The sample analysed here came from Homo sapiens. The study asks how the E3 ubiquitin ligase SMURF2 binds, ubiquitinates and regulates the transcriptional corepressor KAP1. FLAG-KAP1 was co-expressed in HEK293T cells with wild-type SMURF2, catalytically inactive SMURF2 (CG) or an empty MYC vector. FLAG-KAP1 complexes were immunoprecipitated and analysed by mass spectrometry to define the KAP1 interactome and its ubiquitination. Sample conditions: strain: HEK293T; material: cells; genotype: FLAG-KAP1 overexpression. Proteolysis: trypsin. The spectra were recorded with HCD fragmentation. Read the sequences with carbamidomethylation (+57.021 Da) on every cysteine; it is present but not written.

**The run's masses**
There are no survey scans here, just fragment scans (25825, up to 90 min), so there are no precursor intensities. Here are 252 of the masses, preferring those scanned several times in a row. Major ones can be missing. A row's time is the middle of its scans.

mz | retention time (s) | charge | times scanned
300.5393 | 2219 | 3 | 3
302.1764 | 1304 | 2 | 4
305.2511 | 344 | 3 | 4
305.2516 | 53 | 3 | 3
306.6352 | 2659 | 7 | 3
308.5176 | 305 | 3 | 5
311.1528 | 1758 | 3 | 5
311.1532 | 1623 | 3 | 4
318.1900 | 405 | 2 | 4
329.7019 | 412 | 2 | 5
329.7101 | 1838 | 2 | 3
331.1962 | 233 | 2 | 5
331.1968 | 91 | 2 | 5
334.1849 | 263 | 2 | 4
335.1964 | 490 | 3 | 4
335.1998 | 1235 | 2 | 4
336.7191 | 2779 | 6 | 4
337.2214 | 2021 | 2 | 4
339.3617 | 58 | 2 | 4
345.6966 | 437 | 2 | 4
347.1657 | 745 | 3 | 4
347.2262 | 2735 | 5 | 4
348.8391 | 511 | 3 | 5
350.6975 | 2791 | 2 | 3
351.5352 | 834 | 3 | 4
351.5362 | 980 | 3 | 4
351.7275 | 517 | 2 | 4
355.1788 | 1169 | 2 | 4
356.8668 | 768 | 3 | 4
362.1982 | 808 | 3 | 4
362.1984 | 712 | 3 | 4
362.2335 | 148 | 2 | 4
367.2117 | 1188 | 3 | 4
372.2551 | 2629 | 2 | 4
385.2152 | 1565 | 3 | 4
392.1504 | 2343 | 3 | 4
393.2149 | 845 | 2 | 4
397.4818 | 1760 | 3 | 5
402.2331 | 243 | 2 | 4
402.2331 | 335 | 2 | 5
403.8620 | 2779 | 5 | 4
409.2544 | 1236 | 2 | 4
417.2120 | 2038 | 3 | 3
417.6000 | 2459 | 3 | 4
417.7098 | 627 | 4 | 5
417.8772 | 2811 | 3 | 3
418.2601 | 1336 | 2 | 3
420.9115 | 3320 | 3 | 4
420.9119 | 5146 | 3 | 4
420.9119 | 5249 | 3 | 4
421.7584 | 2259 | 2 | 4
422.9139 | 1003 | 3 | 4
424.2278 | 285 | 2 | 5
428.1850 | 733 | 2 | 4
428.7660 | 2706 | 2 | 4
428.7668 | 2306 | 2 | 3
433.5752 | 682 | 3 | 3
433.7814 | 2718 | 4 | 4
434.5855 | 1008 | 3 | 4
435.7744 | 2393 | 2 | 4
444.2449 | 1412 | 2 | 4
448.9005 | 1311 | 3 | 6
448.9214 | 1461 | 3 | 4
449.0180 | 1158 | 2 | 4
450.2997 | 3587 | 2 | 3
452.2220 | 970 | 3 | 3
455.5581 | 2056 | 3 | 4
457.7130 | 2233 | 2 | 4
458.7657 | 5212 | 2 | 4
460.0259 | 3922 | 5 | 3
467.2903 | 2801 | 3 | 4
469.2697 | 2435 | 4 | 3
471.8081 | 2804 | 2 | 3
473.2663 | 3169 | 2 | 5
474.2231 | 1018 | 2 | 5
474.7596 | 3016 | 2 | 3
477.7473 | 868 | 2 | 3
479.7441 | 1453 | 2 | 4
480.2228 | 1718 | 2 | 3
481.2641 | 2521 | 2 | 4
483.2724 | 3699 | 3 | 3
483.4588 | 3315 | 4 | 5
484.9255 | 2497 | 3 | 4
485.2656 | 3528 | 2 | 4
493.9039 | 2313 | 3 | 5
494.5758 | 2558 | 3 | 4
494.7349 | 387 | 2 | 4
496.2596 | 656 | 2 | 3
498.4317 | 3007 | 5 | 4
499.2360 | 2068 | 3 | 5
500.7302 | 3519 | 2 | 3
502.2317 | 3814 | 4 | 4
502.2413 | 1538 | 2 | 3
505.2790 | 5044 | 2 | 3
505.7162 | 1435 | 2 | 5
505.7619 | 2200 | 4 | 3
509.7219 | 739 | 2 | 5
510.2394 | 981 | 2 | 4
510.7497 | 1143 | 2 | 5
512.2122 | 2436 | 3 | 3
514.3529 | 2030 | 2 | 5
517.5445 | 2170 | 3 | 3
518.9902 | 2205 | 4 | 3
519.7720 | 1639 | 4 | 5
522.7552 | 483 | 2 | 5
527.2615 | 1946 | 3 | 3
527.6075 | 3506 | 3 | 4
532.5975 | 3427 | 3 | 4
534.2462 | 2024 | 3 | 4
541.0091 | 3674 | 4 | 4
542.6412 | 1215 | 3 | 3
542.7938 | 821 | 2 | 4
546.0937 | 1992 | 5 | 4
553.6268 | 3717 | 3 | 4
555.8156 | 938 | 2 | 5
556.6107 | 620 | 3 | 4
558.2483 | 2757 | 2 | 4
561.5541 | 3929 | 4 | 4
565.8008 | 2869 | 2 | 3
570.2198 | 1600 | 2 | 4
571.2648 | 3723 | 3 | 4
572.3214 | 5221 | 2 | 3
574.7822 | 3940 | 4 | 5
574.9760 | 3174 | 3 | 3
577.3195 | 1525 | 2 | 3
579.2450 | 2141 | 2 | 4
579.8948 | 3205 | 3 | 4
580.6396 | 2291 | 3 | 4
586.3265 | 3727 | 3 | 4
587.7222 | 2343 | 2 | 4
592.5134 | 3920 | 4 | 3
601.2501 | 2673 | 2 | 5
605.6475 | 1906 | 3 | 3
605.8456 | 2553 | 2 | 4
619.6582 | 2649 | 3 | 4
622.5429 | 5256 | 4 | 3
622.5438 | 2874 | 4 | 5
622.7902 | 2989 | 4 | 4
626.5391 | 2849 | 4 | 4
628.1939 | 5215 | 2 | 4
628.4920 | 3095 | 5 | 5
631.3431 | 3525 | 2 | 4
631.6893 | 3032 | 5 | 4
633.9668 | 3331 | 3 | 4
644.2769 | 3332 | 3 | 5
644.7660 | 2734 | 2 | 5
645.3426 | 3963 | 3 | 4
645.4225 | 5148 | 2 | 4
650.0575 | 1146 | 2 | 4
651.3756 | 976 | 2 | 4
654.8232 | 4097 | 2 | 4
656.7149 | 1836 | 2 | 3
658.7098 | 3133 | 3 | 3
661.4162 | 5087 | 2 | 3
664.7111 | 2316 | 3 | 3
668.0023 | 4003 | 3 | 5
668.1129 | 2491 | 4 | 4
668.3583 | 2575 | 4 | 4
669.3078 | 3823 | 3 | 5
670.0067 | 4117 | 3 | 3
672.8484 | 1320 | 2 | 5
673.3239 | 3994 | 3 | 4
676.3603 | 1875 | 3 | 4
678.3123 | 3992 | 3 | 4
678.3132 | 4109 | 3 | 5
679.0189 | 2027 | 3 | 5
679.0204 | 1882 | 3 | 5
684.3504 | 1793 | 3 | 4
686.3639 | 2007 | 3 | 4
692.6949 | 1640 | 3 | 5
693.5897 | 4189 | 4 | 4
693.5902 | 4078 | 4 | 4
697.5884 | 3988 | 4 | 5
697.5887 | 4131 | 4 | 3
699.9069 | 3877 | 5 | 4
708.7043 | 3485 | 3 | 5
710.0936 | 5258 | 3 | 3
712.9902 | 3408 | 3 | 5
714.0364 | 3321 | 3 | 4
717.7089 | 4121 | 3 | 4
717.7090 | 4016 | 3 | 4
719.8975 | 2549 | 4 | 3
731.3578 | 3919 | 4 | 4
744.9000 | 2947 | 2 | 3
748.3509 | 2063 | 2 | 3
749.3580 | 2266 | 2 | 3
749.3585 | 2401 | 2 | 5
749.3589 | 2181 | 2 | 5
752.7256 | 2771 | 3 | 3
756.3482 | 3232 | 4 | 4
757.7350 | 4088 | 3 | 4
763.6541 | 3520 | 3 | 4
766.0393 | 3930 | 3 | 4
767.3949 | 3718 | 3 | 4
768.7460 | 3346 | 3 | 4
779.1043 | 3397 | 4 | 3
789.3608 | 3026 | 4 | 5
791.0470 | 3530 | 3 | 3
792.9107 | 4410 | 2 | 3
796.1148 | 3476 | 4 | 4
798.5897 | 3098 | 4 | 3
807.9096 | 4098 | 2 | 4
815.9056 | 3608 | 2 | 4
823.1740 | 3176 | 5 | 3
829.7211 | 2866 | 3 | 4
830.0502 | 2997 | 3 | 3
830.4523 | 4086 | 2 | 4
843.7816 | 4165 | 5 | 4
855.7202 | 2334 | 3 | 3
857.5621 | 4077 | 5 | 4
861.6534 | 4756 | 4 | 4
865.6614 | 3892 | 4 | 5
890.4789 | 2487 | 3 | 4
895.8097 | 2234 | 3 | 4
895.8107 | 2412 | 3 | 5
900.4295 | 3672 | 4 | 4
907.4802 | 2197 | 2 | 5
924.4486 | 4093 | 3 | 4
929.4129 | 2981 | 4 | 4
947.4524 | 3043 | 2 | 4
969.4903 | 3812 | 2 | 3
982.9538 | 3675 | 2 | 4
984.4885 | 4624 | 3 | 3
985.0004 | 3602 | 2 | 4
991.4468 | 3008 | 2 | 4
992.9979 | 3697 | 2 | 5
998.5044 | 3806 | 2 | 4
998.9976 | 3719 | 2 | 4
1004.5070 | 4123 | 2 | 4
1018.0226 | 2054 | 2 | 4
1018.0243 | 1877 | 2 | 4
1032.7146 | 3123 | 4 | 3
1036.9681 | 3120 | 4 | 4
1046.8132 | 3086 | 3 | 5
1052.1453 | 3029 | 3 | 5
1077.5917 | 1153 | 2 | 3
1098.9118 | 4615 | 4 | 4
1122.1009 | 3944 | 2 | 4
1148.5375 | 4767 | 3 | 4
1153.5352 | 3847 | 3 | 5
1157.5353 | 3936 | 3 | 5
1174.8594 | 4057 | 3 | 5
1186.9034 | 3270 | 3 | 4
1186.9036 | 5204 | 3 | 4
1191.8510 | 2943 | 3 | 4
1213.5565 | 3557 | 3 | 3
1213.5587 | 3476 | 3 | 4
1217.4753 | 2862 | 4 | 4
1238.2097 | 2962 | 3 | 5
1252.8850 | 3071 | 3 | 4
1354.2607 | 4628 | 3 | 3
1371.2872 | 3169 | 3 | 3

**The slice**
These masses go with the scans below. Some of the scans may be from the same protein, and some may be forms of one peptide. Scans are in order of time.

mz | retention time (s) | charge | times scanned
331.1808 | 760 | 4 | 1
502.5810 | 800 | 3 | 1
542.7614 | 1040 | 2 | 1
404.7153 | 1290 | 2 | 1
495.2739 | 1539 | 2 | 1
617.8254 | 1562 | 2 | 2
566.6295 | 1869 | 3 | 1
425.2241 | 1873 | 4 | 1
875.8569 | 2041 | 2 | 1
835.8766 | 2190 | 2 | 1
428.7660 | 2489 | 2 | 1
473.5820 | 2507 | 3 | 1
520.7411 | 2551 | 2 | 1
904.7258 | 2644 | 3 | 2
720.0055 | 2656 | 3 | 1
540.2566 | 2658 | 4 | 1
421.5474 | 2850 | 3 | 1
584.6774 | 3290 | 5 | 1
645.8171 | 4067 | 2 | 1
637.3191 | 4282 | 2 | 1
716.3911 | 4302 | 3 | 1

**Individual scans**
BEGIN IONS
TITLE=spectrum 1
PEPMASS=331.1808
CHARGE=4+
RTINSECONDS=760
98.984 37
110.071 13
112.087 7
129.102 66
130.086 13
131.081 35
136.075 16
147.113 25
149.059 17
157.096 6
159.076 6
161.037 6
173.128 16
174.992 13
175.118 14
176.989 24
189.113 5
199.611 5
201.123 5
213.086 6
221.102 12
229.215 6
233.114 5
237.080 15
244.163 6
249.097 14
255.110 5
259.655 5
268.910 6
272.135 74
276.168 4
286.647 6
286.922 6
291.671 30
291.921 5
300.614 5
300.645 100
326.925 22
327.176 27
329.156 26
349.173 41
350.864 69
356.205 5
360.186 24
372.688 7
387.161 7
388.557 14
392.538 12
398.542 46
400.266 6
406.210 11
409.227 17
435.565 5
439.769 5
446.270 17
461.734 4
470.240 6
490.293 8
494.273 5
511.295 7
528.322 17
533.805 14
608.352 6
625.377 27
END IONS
Rank 1: RDDRGPPQRPK - very likely
Source protein: Eukaryotic translation initiation factor 4B (EIF4B, P23588)
What each peak is:
112.09 immonium R-NH3
129.10 y1-H2O
130.09 y1-NH3
147.11 y1
233.11 b6 3+
244.16 y2
255.11 b2-NH3
272.14 b2
300.65 b5 2+
326.93 precursor-NH3 4+
327.18 precursor-NH3 4+ isotope
329.16 internal DRG
349.17 b6 2+
350.86 y9 3+
360.19 b9 3+
387.16 b3
392.54 b10 3+
400.27 y3
461.73 b8 2+
511.30 y4-NH3
528.32 y4
608.35 y5-NH3
625.38 y5

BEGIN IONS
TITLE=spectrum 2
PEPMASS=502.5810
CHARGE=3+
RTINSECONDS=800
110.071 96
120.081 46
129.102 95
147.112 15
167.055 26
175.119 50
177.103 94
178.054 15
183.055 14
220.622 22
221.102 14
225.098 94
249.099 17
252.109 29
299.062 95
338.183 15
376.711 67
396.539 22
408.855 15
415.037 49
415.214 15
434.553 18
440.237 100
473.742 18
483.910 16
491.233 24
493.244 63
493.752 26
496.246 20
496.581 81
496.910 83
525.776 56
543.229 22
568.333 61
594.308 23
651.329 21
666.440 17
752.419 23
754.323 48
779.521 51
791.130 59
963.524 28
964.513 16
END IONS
Rank 1: GFNHSPNPSKHQR - near certain
Source protein: Zinc finger protein 195 (ZNF195, O14628)
What each peak is:
110.07 immonium H
120.08 immonium F
175.12 y1
177.10 a2
220.62 y3 2+
225.10 internal HS
252.11 internal NH
376.71 y6 2+
396.54 y10 3+
434.55 y11 3+
440.24 y3
473.74 y8-NH3 2+
496.58 precursor-H2O 3+
496.91 precursor-NH3 3+
525.78 y9 2+
543.23 b5
568.33 y4
594.31 y10 2+
651.33 y11 2+
752.42 y6
754.32 b7
963.52 y8

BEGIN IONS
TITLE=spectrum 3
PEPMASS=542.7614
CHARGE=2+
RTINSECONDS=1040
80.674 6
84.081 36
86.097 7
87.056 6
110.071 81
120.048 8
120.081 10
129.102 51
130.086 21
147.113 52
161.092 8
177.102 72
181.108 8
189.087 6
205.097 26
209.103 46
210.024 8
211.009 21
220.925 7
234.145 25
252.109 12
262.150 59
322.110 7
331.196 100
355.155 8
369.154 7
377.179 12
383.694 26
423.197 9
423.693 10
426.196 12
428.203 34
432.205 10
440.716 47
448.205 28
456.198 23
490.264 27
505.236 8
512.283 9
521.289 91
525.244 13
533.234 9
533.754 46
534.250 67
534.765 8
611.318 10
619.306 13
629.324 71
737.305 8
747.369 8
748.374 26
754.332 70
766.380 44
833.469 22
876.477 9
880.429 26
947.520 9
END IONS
Relative to scan 2, the neutral mass is about 421.21 Da lighter. The peaks in common include scan 2's b7. Shifted by that mass, divided by the ion's charge: scan 2's y10 2+ to 383.69 (y7 2+ here), y11 2+ to 440.72 (y8 2+ here).
Rank 1: GFNHSPNPSK - near certain
Source protein: Zinc finger protein 195 (ZNF195, O14628)
What each peak is:
84.08 immonium K-NH3
87.06 immonium N
110.07 immonium H
120.08 immonium F
129.10 y1-H2O
130.09 y1-NH3
147.11 y1
177.10 a2
205.10 b2
234.15 y2
252.11 internal NH
331.20 y3
369.15 b7-NH3 2+
383.69 y7 2+
426.20 b8 2+
428.20 a4
432.21 y8-NH3 2+
440.72 y8 2+
456.20 b4
533.75 precursor-H2O 2+
534.25 precursor-NH3 2+
611.32 y6-H2O
629.32 y6
737.31 b7-NH3
748.37 y7-H2O
754.33 b7
766.38 y7
880.43 y8

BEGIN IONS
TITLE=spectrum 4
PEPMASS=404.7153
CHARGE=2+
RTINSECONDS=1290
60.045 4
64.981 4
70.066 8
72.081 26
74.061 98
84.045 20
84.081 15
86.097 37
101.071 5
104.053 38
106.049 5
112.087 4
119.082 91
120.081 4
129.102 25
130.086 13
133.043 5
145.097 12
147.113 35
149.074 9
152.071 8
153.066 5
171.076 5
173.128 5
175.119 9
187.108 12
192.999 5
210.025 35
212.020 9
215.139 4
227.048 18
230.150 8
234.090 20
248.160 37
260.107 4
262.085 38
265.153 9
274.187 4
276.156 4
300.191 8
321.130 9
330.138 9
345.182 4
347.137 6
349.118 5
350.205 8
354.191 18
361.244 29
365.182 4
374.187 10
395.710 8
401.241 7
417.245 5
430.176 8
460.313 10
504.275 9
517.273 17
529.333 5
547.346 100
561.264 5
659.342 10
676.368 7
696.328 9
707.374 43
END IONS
Rank 1: TCSVLTK - near certain
Source protein: Zinc finger protein 195 (ZNF195, O14628)
What each peak is:
60.05 immonium S
72.08 immonium V
74.06 a1
84.08 immonium K-NH3
86.10 immonium L/I
129.10 y1-H2O
130.09 y1-NH3
133.04 immonium C(cam)
147.11 y1
187.11 internal SV
215.14 internal LT
230.15 y2-H2O
234.09 a2
248.16 y2
262.09 b2
300.19 internal SVL
345.18 y6-H2O 2+
347.14 internal CSV
349.12 b3
354.19 y6 2+
361.24 y3
395.71 precursor-H2O 2+
401.24 internal SVLT
430.18 b4-H2O
460.31 y4
529.33 y5-H2O
547.35 y5
561.26 b5
707.37 y6

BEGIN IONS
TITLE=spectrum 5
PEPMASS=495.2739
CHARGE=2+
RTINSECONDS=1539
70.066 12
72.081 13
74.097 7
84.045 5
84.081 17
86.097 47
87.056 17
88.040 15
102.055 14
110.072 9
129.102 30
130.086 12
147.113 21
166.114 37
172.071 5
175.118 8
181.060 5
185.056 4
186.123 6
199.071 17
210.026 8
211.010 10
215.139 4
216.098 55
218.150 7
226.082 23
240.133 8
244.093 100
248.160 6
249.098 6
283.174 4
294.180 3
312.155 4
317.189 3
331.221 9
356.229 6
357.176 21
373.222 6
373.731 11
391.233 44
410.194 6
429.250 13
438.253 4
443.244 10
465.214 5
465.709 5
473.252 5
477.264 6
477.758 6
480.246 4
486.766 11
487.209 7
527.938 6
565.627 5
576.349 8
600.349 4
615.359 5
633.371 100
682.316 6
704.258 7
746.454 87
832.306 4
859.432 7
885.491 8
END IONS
Rank 1: NEIGGKPFK - near certain
Source protein: Zinc finger protein 195 (ZNF195, O14628)
What each peak is:
70.07 immonium P
84.05 immonium E-H2O
84.08 immonium K-NH3
86.10 immonium L/I
87.06 a1
102.06 immonium E
129.10 y1-H2O
130.09 y1-NH3
147.11 y1
186.12 internal GK
216.10 a2
226.08 b2-H2O
244.09 b2
283.17 internal GKP
294.18 y2
317.19 y6 2+
356.23 internal IGGK
357.18 b3
373.22 y3-H2O
373.73 y7 2+
391.23 y3
429.25 y8-H2O 2+
438.25 y8 2+
576.35 y5
633.37 y6
746.45 y7

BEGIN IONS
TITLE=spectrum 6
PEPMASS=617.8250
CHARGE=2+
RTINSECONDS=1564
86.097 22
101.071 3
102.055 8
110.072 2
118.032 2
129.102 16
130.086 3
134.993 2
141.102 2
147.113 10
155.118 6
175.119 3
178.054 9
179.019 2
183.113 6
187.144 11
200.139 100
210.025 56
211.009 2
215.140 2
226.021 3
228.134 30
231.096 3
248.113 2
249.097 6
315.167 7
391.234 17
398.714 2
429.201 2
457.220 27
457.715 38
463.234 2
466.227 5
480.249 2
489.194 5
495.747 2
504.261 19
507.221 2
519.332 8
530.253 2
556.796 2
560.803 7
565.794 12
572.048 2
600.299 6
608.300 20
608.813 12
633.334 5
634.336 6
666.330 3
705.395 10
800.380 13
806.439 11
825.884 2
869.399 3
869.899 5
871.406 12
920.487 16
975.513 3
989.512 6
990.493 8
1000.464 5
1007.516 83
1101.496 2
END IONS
Rank 1: NISNTGEKPFK - near certain
Source protein: Zinc finger protein 195 (ZNF195, O14628)
What each peak is:
86.10 immonium L/I
102.06 immonium E
129.10 y1-H2O
130.09 y1-NH3
147.11 y1
200.14 a2
228.13 b2
315.17 b3
391.23 y3
495.75 y9-NH3 2+
504.26 y9 2+
519.33 y4
530.25 b5
560.80 y10 2+
608.81 precursor-H2O 2+
705.40 y6
806.44 y7
920.49 y8
989.51 y9-H2O
990.49 y9-NH3
1007.52 y9

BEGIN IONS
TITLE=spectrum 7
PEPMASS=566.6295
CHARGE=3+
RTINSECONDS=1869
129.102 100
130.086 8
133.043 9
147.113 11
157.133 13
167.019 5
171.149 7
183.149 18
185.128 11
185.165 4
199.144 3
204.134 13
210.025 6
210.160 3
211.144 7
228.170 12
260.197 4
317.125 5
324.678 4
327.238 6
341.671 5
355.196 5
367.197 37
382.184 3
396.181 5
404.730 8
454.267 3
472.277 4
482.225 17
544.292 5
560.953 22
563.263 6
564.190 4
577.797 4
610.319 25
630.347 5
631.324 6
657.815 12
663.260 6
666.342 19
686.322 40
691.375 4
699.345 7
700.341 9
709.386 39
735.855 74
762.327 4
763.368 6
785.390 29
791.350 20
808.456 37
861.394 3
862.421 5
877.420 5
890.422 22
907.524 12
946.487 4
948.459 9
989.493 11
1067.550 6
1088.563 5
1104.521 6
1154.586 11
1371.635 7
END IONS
Rank 1: KVVGCSCVVVKDYGK - near certain
Source protein: Small ribosomal subunit protein eS12 (RPS12, P25398)
What each peak is:
129.10 y1-H2O
130.09 y1-NH3
133.04 immonium C(cam)
147.11 y1
171.15 internal VV-CO
199.14 internal VV
204.13 y2
210.16 b2-H2O
211.14 b2-NH3
228.17 b2
317.13 internal VGC
327.24 b3
355.20 y6 2+
367.20 y3
396.18 b7 2+
404.73 y7 2+
454.27 y8 2+
482.23 y4
544.29 b5
560.95 precursor-NH3 3+
577.80 y10 2+
610.32 y5
631.32 b6
657.82 y11 2+
666.34 b12 2+
686.32 y12 2+
691.38 y6-H2O
709.39 y6
735.86 y13 2+
785.39 y14 2+
791.35 b7
808.46 y7
862.42 a8
890.42 b8
907.52 y8
989.49 b9
1067.55 y9
1088.56 b10
1154.59 y10
1371.64 y12

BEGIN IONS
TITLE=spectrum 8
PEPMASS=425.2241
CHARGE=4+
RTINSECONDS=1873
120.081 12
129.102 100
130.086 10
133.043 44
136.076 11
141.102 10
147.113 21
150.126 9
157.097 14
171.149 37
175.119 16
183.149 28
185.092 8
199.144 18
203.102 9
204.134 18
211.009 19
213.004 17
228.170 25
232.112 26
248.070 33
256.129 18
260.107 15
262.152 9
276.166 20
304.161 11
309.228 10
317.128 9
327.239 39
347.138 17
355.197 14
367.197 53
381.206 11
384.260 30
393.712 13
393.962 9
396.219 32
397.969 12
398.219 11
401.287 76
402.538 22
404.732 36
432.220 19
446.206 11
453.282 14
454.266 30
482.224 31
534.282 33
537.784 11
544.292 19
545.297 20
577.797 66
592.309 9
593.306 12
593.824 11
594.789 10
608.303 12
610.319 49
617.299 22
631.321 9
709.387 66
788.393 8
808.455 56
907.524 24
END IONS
Same neutral mass as scan 7, in a different charge state and at about the same time. The peaks in common include scan 7's y5, y6, y6 2+, y7, y7 2+, y8, y8 2+ and y10 2+.
Rank 1: KVVGCSCVVVKDYGK - near certain
Source protein: Small ribosomal subunit protein eS12 (RPS12, P25398)
What each peak is:
129.10 y1-H2O
130.09 y1-NH3
133.04 immonium C(cam)
136.08 immonium Y
147.11 y1
157.10 internal VG
171.15 internal VV-CO
199.14 internal VV
204.13 y2
228.17 b2
232.11 internal CV-CO
248.07 internal CS
260.11 internal CV
309.23 b3-H2O
317.13 internal VGC
327.24 b3
347.14 internal SCV
355.20 y6 2+
367.20 y3
384.26 b4
396.22 y7-NH3 2+
404.73 y7 2+
446.21 internal SCVV
454.27 y8 2+
482.22 y4
534.28 y9 2+
544.29 b5
577.80 y10 2+
592.31 y5-H2O
610.32 y5
631.32 b6
709.39 y6
808.46 y7
907.52 y8

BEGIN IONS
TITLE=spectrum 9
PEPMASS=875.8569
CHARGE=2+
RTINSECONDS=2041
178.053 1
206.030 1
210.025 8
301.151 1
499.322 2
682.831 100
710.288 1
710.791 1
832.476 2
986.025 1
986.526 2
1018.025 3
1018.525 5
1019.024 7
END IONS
Rank 1: no peptide assigned

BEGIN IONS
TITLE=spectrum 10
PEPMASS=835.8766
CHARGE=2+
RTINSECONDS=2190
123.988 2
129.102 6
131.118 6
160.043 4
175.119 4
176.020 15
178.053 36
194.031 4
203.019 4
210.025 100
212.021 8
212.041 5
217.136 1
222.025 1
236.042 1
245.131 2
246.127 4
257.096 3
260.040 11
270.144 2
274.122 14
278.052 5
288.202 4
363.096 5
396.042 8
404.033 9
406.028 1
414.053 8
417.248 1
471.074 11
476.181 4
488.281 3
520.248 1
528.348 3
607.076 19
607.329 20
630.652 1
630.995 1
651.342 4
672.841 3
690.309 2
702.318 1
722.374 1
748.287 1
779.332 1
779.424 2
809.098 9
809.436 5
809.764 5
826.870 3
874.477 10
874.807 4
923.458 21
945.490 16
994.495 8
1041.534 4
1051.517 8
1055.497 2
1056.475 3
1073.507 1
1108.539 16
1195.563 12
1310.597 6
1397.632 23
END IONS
Rank 1: ICSDSGGASGGAYAEIR - near certain
Source protein: Isoform 2 of Zinc finger protein 615 (ZNF615, Q8N8J6-2) (or a close relative)
What each peak is:
175.12 y1
246.13 a2
274.12 b2
288.20 y2
363.10 internal CSD
417.25 y3
476.18 b4
488.28 y4
651.34 y5
690.31 y15-H2O 2+
748.29 b8
779.33 y16 2+
826.87 precursor-H2O 2+
923.46 y9
994.50 y10
1051.52 y11
1108.54 y12
1195.56 y13
1310.60 y14
1397.63 y15

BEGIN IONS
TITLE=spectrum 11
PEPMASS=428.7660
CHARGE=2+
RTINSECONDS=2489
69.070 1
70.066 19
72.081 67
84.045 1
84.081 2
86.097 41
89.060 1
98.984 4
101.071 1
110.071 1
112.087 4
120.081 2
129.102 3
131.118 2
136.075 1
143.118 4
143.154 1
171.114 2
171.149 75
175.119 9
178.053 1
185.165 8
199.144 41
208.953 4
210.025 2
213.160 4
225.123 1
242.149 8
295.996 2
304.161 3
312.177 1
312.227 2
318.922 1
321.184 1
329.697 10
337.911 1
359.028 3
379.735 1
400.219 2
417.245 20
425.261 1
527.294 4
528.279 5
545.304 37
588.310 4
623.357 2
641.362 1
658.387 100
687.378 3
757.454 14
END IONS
Rank 1: VVIQLER - near certain
Source protein: Zinc finger protein 324A (ZNF324, O75467) (or a close relative)
What each peak is:
72.08 immonium V
84.05 immonium E-H2O
86.10 immonium L/I
101.07 immonium Q
112.09 immonium R-NH3
171.15 a2
175.12 y1
185.17 internal VI-CO
199.14 b2
213.16 internal VI
242.15 internal IQ
304.16 y2
312.23 b3
321.18 y5-NH3 2+
329.70 y5 2+
400.22 y3-NH3
417.25 y3
527.29 y4-H2O
528.28 y4-NH3
545.30 y4
641.36 y5-NH3
658.39 y5
757.45 y6

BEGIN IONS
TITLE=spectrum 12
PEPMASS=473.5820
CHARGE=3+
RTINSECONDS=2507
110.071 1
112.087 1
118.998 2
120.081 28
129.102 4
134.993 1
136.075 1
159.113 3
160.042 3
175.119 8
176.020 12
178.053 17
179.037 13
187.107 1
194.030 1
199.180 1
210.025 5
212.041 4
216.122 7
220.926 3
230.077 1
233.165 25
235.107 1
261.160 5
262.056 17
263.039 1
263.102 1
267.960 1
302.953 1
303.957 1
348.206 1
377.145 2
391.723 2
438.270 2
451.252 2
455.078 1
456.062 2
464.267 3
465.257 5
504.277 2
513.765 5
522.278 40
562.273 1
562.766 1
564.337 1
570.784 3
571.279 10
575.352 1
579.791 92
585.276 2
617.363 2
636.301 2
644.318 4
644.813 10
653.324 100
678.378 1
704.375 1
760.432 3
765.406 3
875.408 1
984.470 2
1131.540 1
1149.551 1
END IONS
Rank 1: IFDNFSNLHRR - near certain
Source protein: Zinc finger protein 195 (ZNF195, O14628)
What each peak is:
110.07 immonium H
112.09 immonium R-NH3
120.08 immonium F
175.12 y1
230.08 internal DN
233.17 a2
235.11 internal FS
261.16 b2
263.10 internal FD
348.21 y5 2+
377.15 internal FDN
391.72 y6 2+
451.25 y3-NH3
465.26 y7 2+
513.77 y8-NH3 2+
522.28 y8 2+
564.34 y4-NH3
570.78 y9-H2O 2+
571.28 y9-NH3 2+
579.79 y9 2+
644.32 y10-H2O 2+
644.81 y10-NH3 2+
653.32 y10 2+
678.38 y5-NH3
765.41 y6-NH3

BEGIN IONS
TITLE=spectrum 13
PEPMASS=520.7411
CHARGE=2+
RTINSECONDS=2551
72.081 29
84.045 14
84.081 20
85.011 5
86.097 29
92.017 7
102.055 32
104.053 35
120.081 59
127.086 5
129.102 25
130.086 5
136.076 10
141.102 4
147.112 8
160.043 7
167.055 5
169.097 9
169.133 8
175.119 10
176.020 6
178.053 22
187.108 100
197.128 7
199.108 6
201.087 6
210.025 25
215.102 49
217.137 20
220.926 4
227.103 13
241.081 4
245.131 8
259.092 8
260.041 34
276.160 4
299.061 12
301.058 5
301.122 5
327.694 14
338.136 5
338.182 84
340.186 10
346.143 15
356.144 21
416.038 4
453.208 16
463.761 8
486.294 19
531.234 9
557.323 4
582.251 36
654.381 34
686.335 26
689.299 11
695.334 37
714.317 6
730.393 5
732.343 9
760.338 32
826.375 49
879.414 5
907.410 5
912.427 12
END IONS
Rank 1: DVMLEN(deam)YR - near certain
Source protein: Zinc finger protein 195 (ZNF195, O14628) (or a close relative)
What each peak is:
72.08 immonium V
84.05 immonium E-H2O
86.10 immonium L/I
102.06 immonium E
104.05 immonium M
136.08 immonium Y
175.12 y1
187.11 a2
215.10 b2
217.14 internal ML-CO
245.13 internal ML
338.18 y2
346.14 b3
453.21 y3
582.25 y4
695.33 y5
826.38 y6

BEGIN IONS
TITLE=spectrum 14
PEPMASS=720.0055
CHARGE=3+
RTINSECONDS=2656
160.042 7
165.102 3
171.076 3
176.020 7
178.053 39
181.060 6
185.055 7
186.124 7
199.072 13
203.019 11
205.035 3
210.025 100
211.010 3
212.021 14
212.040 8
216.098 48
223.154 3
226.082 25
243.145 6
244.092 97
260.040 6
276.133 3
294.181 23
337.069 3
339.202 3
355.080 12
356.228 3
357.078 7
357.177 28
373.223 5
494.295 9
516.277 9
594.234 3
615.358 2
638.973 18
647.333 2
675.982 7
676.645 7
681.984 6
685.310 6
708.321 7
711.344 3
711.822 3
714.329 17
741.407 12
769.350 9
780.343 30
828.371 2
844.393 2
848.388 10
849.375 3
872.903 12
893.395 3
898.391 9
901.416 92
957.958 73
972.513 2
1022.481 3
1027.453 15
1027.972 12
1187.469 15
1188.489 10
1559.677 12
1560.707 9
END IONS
Relative to scan 5, this peptide measures about 1168.46 Da heavier. The peaks in common include that scan's b2, b3 and y2. Moved by the same mass, divided by the ion's charge: scan 5's y3 to 1559.68 (y12 here), y6 2+ to 901.42 (y15 2+ here), y7 2+ to 957.96 (y16 2+ here), y8 2+ to 1022.48 (y17 2+ here).
Rank 1: NEIGGKPFKCEECDSIFK - near certain
Source protein: Zinc finger protein 195 (ZNF195, O14628)
What each peak is:
186.12 internal GK
216.10 a2
226.08 b2-H2O
243.15 internal GGK
244.09 b2
294.18 y2
356.23 internal IGGK
357.18 b3
373.22 internal KPF
494.30 y4
594.23 y9 2+
638.97 y16 3+
681.98 y17 3+
714.33 precursor-NH3 3+
769.35 y6
780.34 y12 2+
844.39 y13 2+
872.90 y14 2+
898.39 y7
901.42 y15 2+
957.96 y16 2+
1022.48 y17 2+
1027.45 y8
1187.47 y9
1559.68 y12

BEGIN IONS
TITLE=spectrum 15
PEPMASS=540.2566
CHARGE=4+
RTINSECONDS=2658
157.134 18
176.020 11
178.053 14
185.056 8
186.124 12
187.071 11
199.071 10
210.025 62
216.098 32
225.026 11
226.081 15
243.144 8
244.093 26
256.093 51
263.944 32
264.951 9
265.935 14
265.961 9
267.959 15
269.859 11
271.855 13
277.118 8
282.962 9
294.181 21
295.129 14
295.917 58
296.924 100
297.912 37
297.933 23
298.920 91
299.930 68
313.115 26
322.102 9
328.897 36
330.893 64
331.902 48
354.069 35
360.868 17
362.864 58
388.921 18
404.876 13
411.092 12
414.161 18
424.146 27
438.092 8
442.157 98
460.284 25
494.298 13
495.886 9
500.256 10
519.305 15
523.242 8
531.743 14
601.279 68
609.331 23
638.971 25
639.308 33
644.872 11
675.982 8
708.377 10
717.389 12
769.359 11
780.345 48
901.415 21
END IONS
The same neutral mass as scan 14, at another charge and at about the same time. The peaks in common include that scan's b2, y2, y4, y6, y12 2+, y15 2+ and y16 3+.
Rank 1: NEIGGKPFKCEECDSIFK - very likely
Source protein: Zinc finger protein 195 (ZNF195, O14628)
What each peak is:
216.10 a2
226.08 b2-H2O
244.09 b2
294.18 y2
494.30 y4
601.28 y15 3+
609.33 y5
638.97 y16 3+
639.31 y16 3+ isotope
769.36 y6
780.35 y12 2+
901.42 y15 2+

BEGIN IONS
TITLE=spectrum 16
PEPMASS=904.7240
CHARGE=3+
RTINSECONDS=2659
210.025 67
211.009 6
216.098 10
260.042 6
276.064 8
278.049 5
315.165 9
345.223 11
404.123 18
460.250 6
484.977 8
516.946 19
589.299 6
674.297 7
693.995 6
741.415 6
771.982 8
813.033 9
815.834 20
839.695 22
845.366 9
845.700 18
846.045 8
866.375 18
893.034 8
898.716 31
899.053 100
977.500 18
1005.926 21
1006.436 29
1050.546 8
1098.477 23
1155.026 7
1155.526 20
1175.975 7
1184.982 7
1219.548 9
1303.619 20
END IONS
Rank 1: unidentified

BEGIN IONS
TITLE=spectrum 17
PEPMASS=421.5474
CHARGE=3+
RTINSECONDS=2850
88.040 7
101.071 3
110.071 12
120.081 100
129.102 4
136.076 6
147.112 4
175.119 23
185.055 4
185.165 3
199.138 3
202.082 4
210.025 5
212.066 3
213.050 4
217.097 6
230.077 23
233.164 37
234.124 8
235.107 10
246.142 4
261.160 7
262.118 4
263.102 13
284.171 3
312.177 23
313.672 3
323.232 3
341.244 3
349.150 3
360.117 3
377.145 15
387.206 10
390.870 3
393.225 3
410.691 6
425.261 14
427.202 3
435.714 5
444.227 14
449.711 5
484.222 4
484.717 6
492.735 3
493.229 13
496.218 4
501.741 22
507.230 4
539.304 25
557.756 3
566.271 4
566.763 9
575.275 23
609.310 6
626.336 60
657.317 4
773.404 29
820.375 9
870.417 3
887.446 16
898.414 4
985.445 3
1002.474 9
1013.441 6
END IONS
Compared with scan 12, this peptide measures about 156.10 Da lighter. Shared peaks include that scan's b2 and y1. Moved by the same mass, divided by the ion's charge: that scan's y6 2+ to 313.67 (y5 2+ here), y7 2+ to 387.21 (y6 2+ here), y8 2+ to 444.23 (y7 2+ here), y9 2+ to 501.74 (y8 2+ here), y10 2+ to 575.28 (y9 2+ here).
Rank 1: IFDNFSNLHR - near certain
Source protein: Zinc finger protein 195 (ZNF195, O14628)
What each peak is:
88.04 immonium D
110.07 immonium H
120.08 immonium F
175.12 y1
202.08 internal SN
217.10 internal FS-H2O
230.08 internal DN
233.16 a2
234.12 internal NF-CO
235.11 internal FS
261.16 b2
262.12 internal NF
263.10 internal FD
312.18 y2
313.67 y5 2+
349.15 internal NFS
377.15 internal FDN
387.21 y6 2+
425.26 y3
435.71 y7-NH3 2+
444.23 y7 2+
492.74 y8-H2O 2+
493.23 y8-NH3 2+
501.74 y8 2+
539.30 y4
566.27 y9-H2O 2+
566.76 y9-NH3 2+
575.28 y9 2+
609.31 y5-NH3
626.34 y5
773.40 y6
870.42 y7-NH3
887.45 y7
985.45 y8-NH3
1002.47 y8

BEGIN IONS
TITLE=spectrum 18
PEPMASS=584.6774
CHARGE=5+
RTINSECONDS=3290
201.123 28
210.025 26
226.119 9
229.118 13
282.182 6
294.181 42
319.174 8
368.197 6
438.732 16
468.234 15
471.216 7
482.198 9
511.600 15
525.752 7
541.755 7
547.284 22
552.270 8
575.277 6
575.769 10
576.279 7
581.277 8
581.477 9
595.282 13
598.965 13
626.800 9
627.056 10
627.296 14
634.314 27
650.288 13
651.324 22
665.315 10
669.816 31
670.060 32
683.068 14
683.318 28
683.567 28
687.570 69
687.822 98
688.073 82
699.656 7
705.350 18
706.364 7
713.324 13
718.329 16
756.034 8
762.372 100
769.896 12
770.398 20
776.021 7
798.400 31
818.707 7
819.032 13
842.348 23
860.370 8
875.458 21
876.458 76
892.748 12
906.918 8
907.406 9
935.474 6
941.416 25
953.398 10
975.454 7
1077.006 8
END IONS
Rank 1: ATAGDTHLGGEDFDNRLVS(fo)HFVEEFK - long shot
Source protein: Heat shock 70 kDa protein 1-like (HSPA1L, P34931), if the peptide is right
What each peak is:
226.12 b3-H2O
294.18 y2
468.23 y7 2+
511.60 y12 3+
525.75 y8 2+
552.27 y4
575.28 y9 2+
581.28 precursor-NH3 5+
581.48 precursor-NH3 5+ isotope
598.97 y14 3+
634.31 y5-NH3
651.32 y5
718.33 y18 3+
756.03 y19 3+
798.40 y6
892.75 y23 3+
935.47 y7
1077.01 y18 2+

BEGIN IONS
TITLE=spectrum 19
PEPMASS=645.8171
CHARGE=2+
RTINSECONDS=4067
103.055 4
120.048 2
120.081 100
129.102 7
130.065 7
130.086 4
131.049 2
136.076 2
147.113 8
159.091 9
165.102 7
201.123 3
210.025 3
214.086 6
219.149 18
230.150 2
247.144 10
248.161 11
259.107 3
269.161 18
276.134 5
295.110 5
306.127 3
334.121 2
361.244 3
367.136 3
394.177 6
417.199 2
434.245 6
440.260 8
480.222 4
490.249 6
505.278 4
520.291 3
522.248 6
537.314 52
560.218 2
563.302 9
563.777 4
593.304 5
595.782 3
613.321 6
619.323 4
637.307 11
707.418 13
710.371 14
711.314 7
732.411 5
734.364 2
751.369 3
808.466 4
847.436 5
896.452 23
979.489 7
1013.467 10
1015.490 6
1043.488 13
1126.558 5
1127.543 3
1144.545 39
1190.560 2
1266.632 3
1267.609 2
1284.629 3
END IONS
Rank 1: VFM(ox)WFSDITK isolated at M+1 - near certain
Source protein: Zinc finger protein 195 (ZNF195, O14628)
What each peak is:
120.08 immonium F
129.10 y1-H2O
130.09 y1-NH3
147.11 y1
159.09 immonium W
219.15 a2
230.15 y2-H2O
247.14 b2
248.16 y2
295.11 internal FM(ox)
306.13 internal M(ox)W-CO
334.12 internal M(ox)W
361.24 y3
394.18 b3
417.20 internal SDIT
490.25 y8-CH4SO 2+
522.25 y8 2+
563.30 y5
595.78 y9 2+
613.32 precursor-CH4SO 2+
710.37 y6
896.45 y7
979.49 y8-CH4SO
1043.49 y8
1126.56 y9-CH4SO
1190.56 y9

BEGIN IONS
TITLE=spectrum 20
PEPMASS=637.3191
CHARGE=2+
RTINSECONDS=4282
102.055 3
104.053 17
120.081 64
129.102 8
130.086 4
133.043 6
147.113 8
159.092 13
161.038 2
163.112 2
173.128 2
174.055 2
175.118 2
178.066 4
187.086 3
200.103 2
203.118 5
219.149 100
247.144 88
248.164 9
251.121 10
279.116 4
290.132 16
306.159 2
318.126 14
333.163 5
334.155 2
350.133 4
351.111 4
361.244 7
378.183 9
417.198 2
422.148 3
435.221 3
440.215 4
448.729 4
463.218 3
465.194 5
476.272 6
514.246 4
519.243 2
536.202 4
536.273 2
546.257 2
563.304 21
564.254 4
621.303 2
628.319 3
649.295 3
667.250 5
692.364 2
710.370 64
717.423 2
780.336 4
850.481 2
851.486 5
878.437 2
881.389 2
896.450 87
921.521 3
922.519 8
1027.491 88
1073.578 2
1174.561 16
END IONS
Rank 1: VFMWFSDITK - near certain
Source protein: Zinc finger protein 195 (ZNF195, O14628)
What each peak is:
104.05 immonium M
120.08 immonium F
129.10 y1-H2O
130.09 y1-NH3
147.11 y1
159.09 immonium W
219.15 a2
247.14 b2
248.16 y2
251.12 internal FM-CO
279.12 internal FM
290.13 internal MW-CO
306.16 internal WF-CO
318.13 internal MW
334.16 internal WF
350.13 internal FSD
361.24 y3
378.18 b3
417.20 internal SDIT
440.22 y7-NH3 2+
448.73 y7 2+
463.22 internal FSDI
465.19 internal FMW
476.27 y4
514.25 y8 2+
546.26 b4-H2O
563.30 y5
628.32 precursor-H2O 2+
692.36 y6-H2O
710.37 y6
878.44 y7-H2O
896.45 y7
1027.49 y8
1174.56 y9

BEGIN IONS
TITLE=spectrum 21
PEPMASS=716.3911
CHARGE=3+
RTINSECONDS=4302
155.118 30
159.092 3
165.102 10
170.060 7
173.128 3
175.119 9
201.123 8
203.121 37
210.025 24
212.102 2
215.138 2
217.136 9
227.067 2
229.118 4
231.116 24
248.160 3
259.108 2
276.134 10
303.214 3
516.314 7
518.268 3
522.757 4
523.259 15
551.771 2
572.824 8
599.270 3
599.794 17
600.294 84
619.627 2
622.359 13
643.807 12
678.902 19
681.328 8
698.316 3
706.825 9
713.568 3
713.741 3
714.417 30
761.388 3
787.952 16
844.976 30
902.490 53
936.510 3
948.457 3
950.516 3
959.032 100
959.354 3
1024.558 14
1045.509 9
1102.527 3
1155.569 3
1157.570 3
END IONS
Rank 1: VMLDNFALVASLGLSTSRPR - near certain
Source protein: Zinc finger protein 324A (ZNF324, O75467)
What each peak is:
173.13 internal SL-CO
175.12 y1
201.12 internal SL
203.12 a2
229.12 internal LD
231.12 b2
572.82 y11 2+
622.36 y12 2+
678.90 y13 2+
714.42 y14 2+
787.95 y15 2+
844.98 y16 2+
902.49 y17 2+
950.52 y18-NH3 2+
959.03 y18 2+
1024.56 y19 2+

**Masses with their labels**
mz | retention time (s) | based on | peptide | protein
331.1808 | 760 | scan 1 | RDDRGPPQRPK | EIF4B
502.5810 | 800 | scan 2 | GFNHSPNPSKHQR | ZNF195
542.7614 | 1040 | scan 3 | GFNHSPNPSK | ZNF195
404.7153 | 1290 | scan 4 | TCSVLTK | ZNF195
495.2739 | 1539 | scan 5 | NEIGGKPFK | ZNF195
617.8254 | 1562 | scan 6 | NISNTGEKPFK | ZNF195
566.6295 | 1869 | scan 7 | KVVGCSCVVVKDYGK | RPS12
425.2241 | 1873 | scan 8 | KVVGCSCVVVKDYGK | RPS12
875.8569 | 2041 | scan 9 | unknown | -
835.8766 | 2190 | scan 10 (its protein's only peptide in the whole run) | ICSDSGGASGGAYAEIR | ZNF615 (or a close relative) (rests on one peptide)
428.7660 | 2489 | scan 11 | VVIQLER | ZNF324 (or a close relative)
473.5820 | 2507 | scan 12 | IFDNFSNLHRR | ZNF195
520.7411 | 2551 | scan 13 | DVMLEN(deam)YR | ZNF195 (or a close relative)
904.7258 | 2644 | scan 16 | unknown | -
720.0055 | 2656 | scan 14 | NEIGGKPFKCEECDSIFK | ZNF195
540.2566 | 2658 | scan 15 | NEIGGKPFKCEECDSIFK | ZNF195
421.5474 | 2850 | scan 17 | IFDNFSNLHR | ZNF195
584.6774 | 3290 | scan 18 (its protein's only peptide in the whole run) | ATAGDTHLGGEDFDNRLVS(fo)HFVEEFK (only a guess) | HSPA1L, if the peptide is right (rests on one peptide)
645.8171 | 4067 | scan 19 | VFM(ox)WFSDITK isolated at M+1 | ZNF195
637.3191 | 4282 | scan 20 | VFMWFSDITK | ZNF195
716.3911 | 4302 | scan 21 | VMLDNFALVASLGLSTSRPR | ZNF324

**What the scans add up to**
- Scans 2, 3, 4, 5, 6, 12, 13, 14, 15, 17, 19 and 20: 10 peptides of Zinc finger protein 195 (ZNF195, O14628). These scans cover residues 31-38, 224-245, 311-317, 390-420 and 558-567 of its 629 residues. 1 of the peptides could also come from a close relative.
- Scans 11 and 21: 2 peptides of Zinc finger protein 324A (ZNF324, O75467). These scans cover residues 29-55 of its 553 residues. 1 of the peptides could also come from a close relative.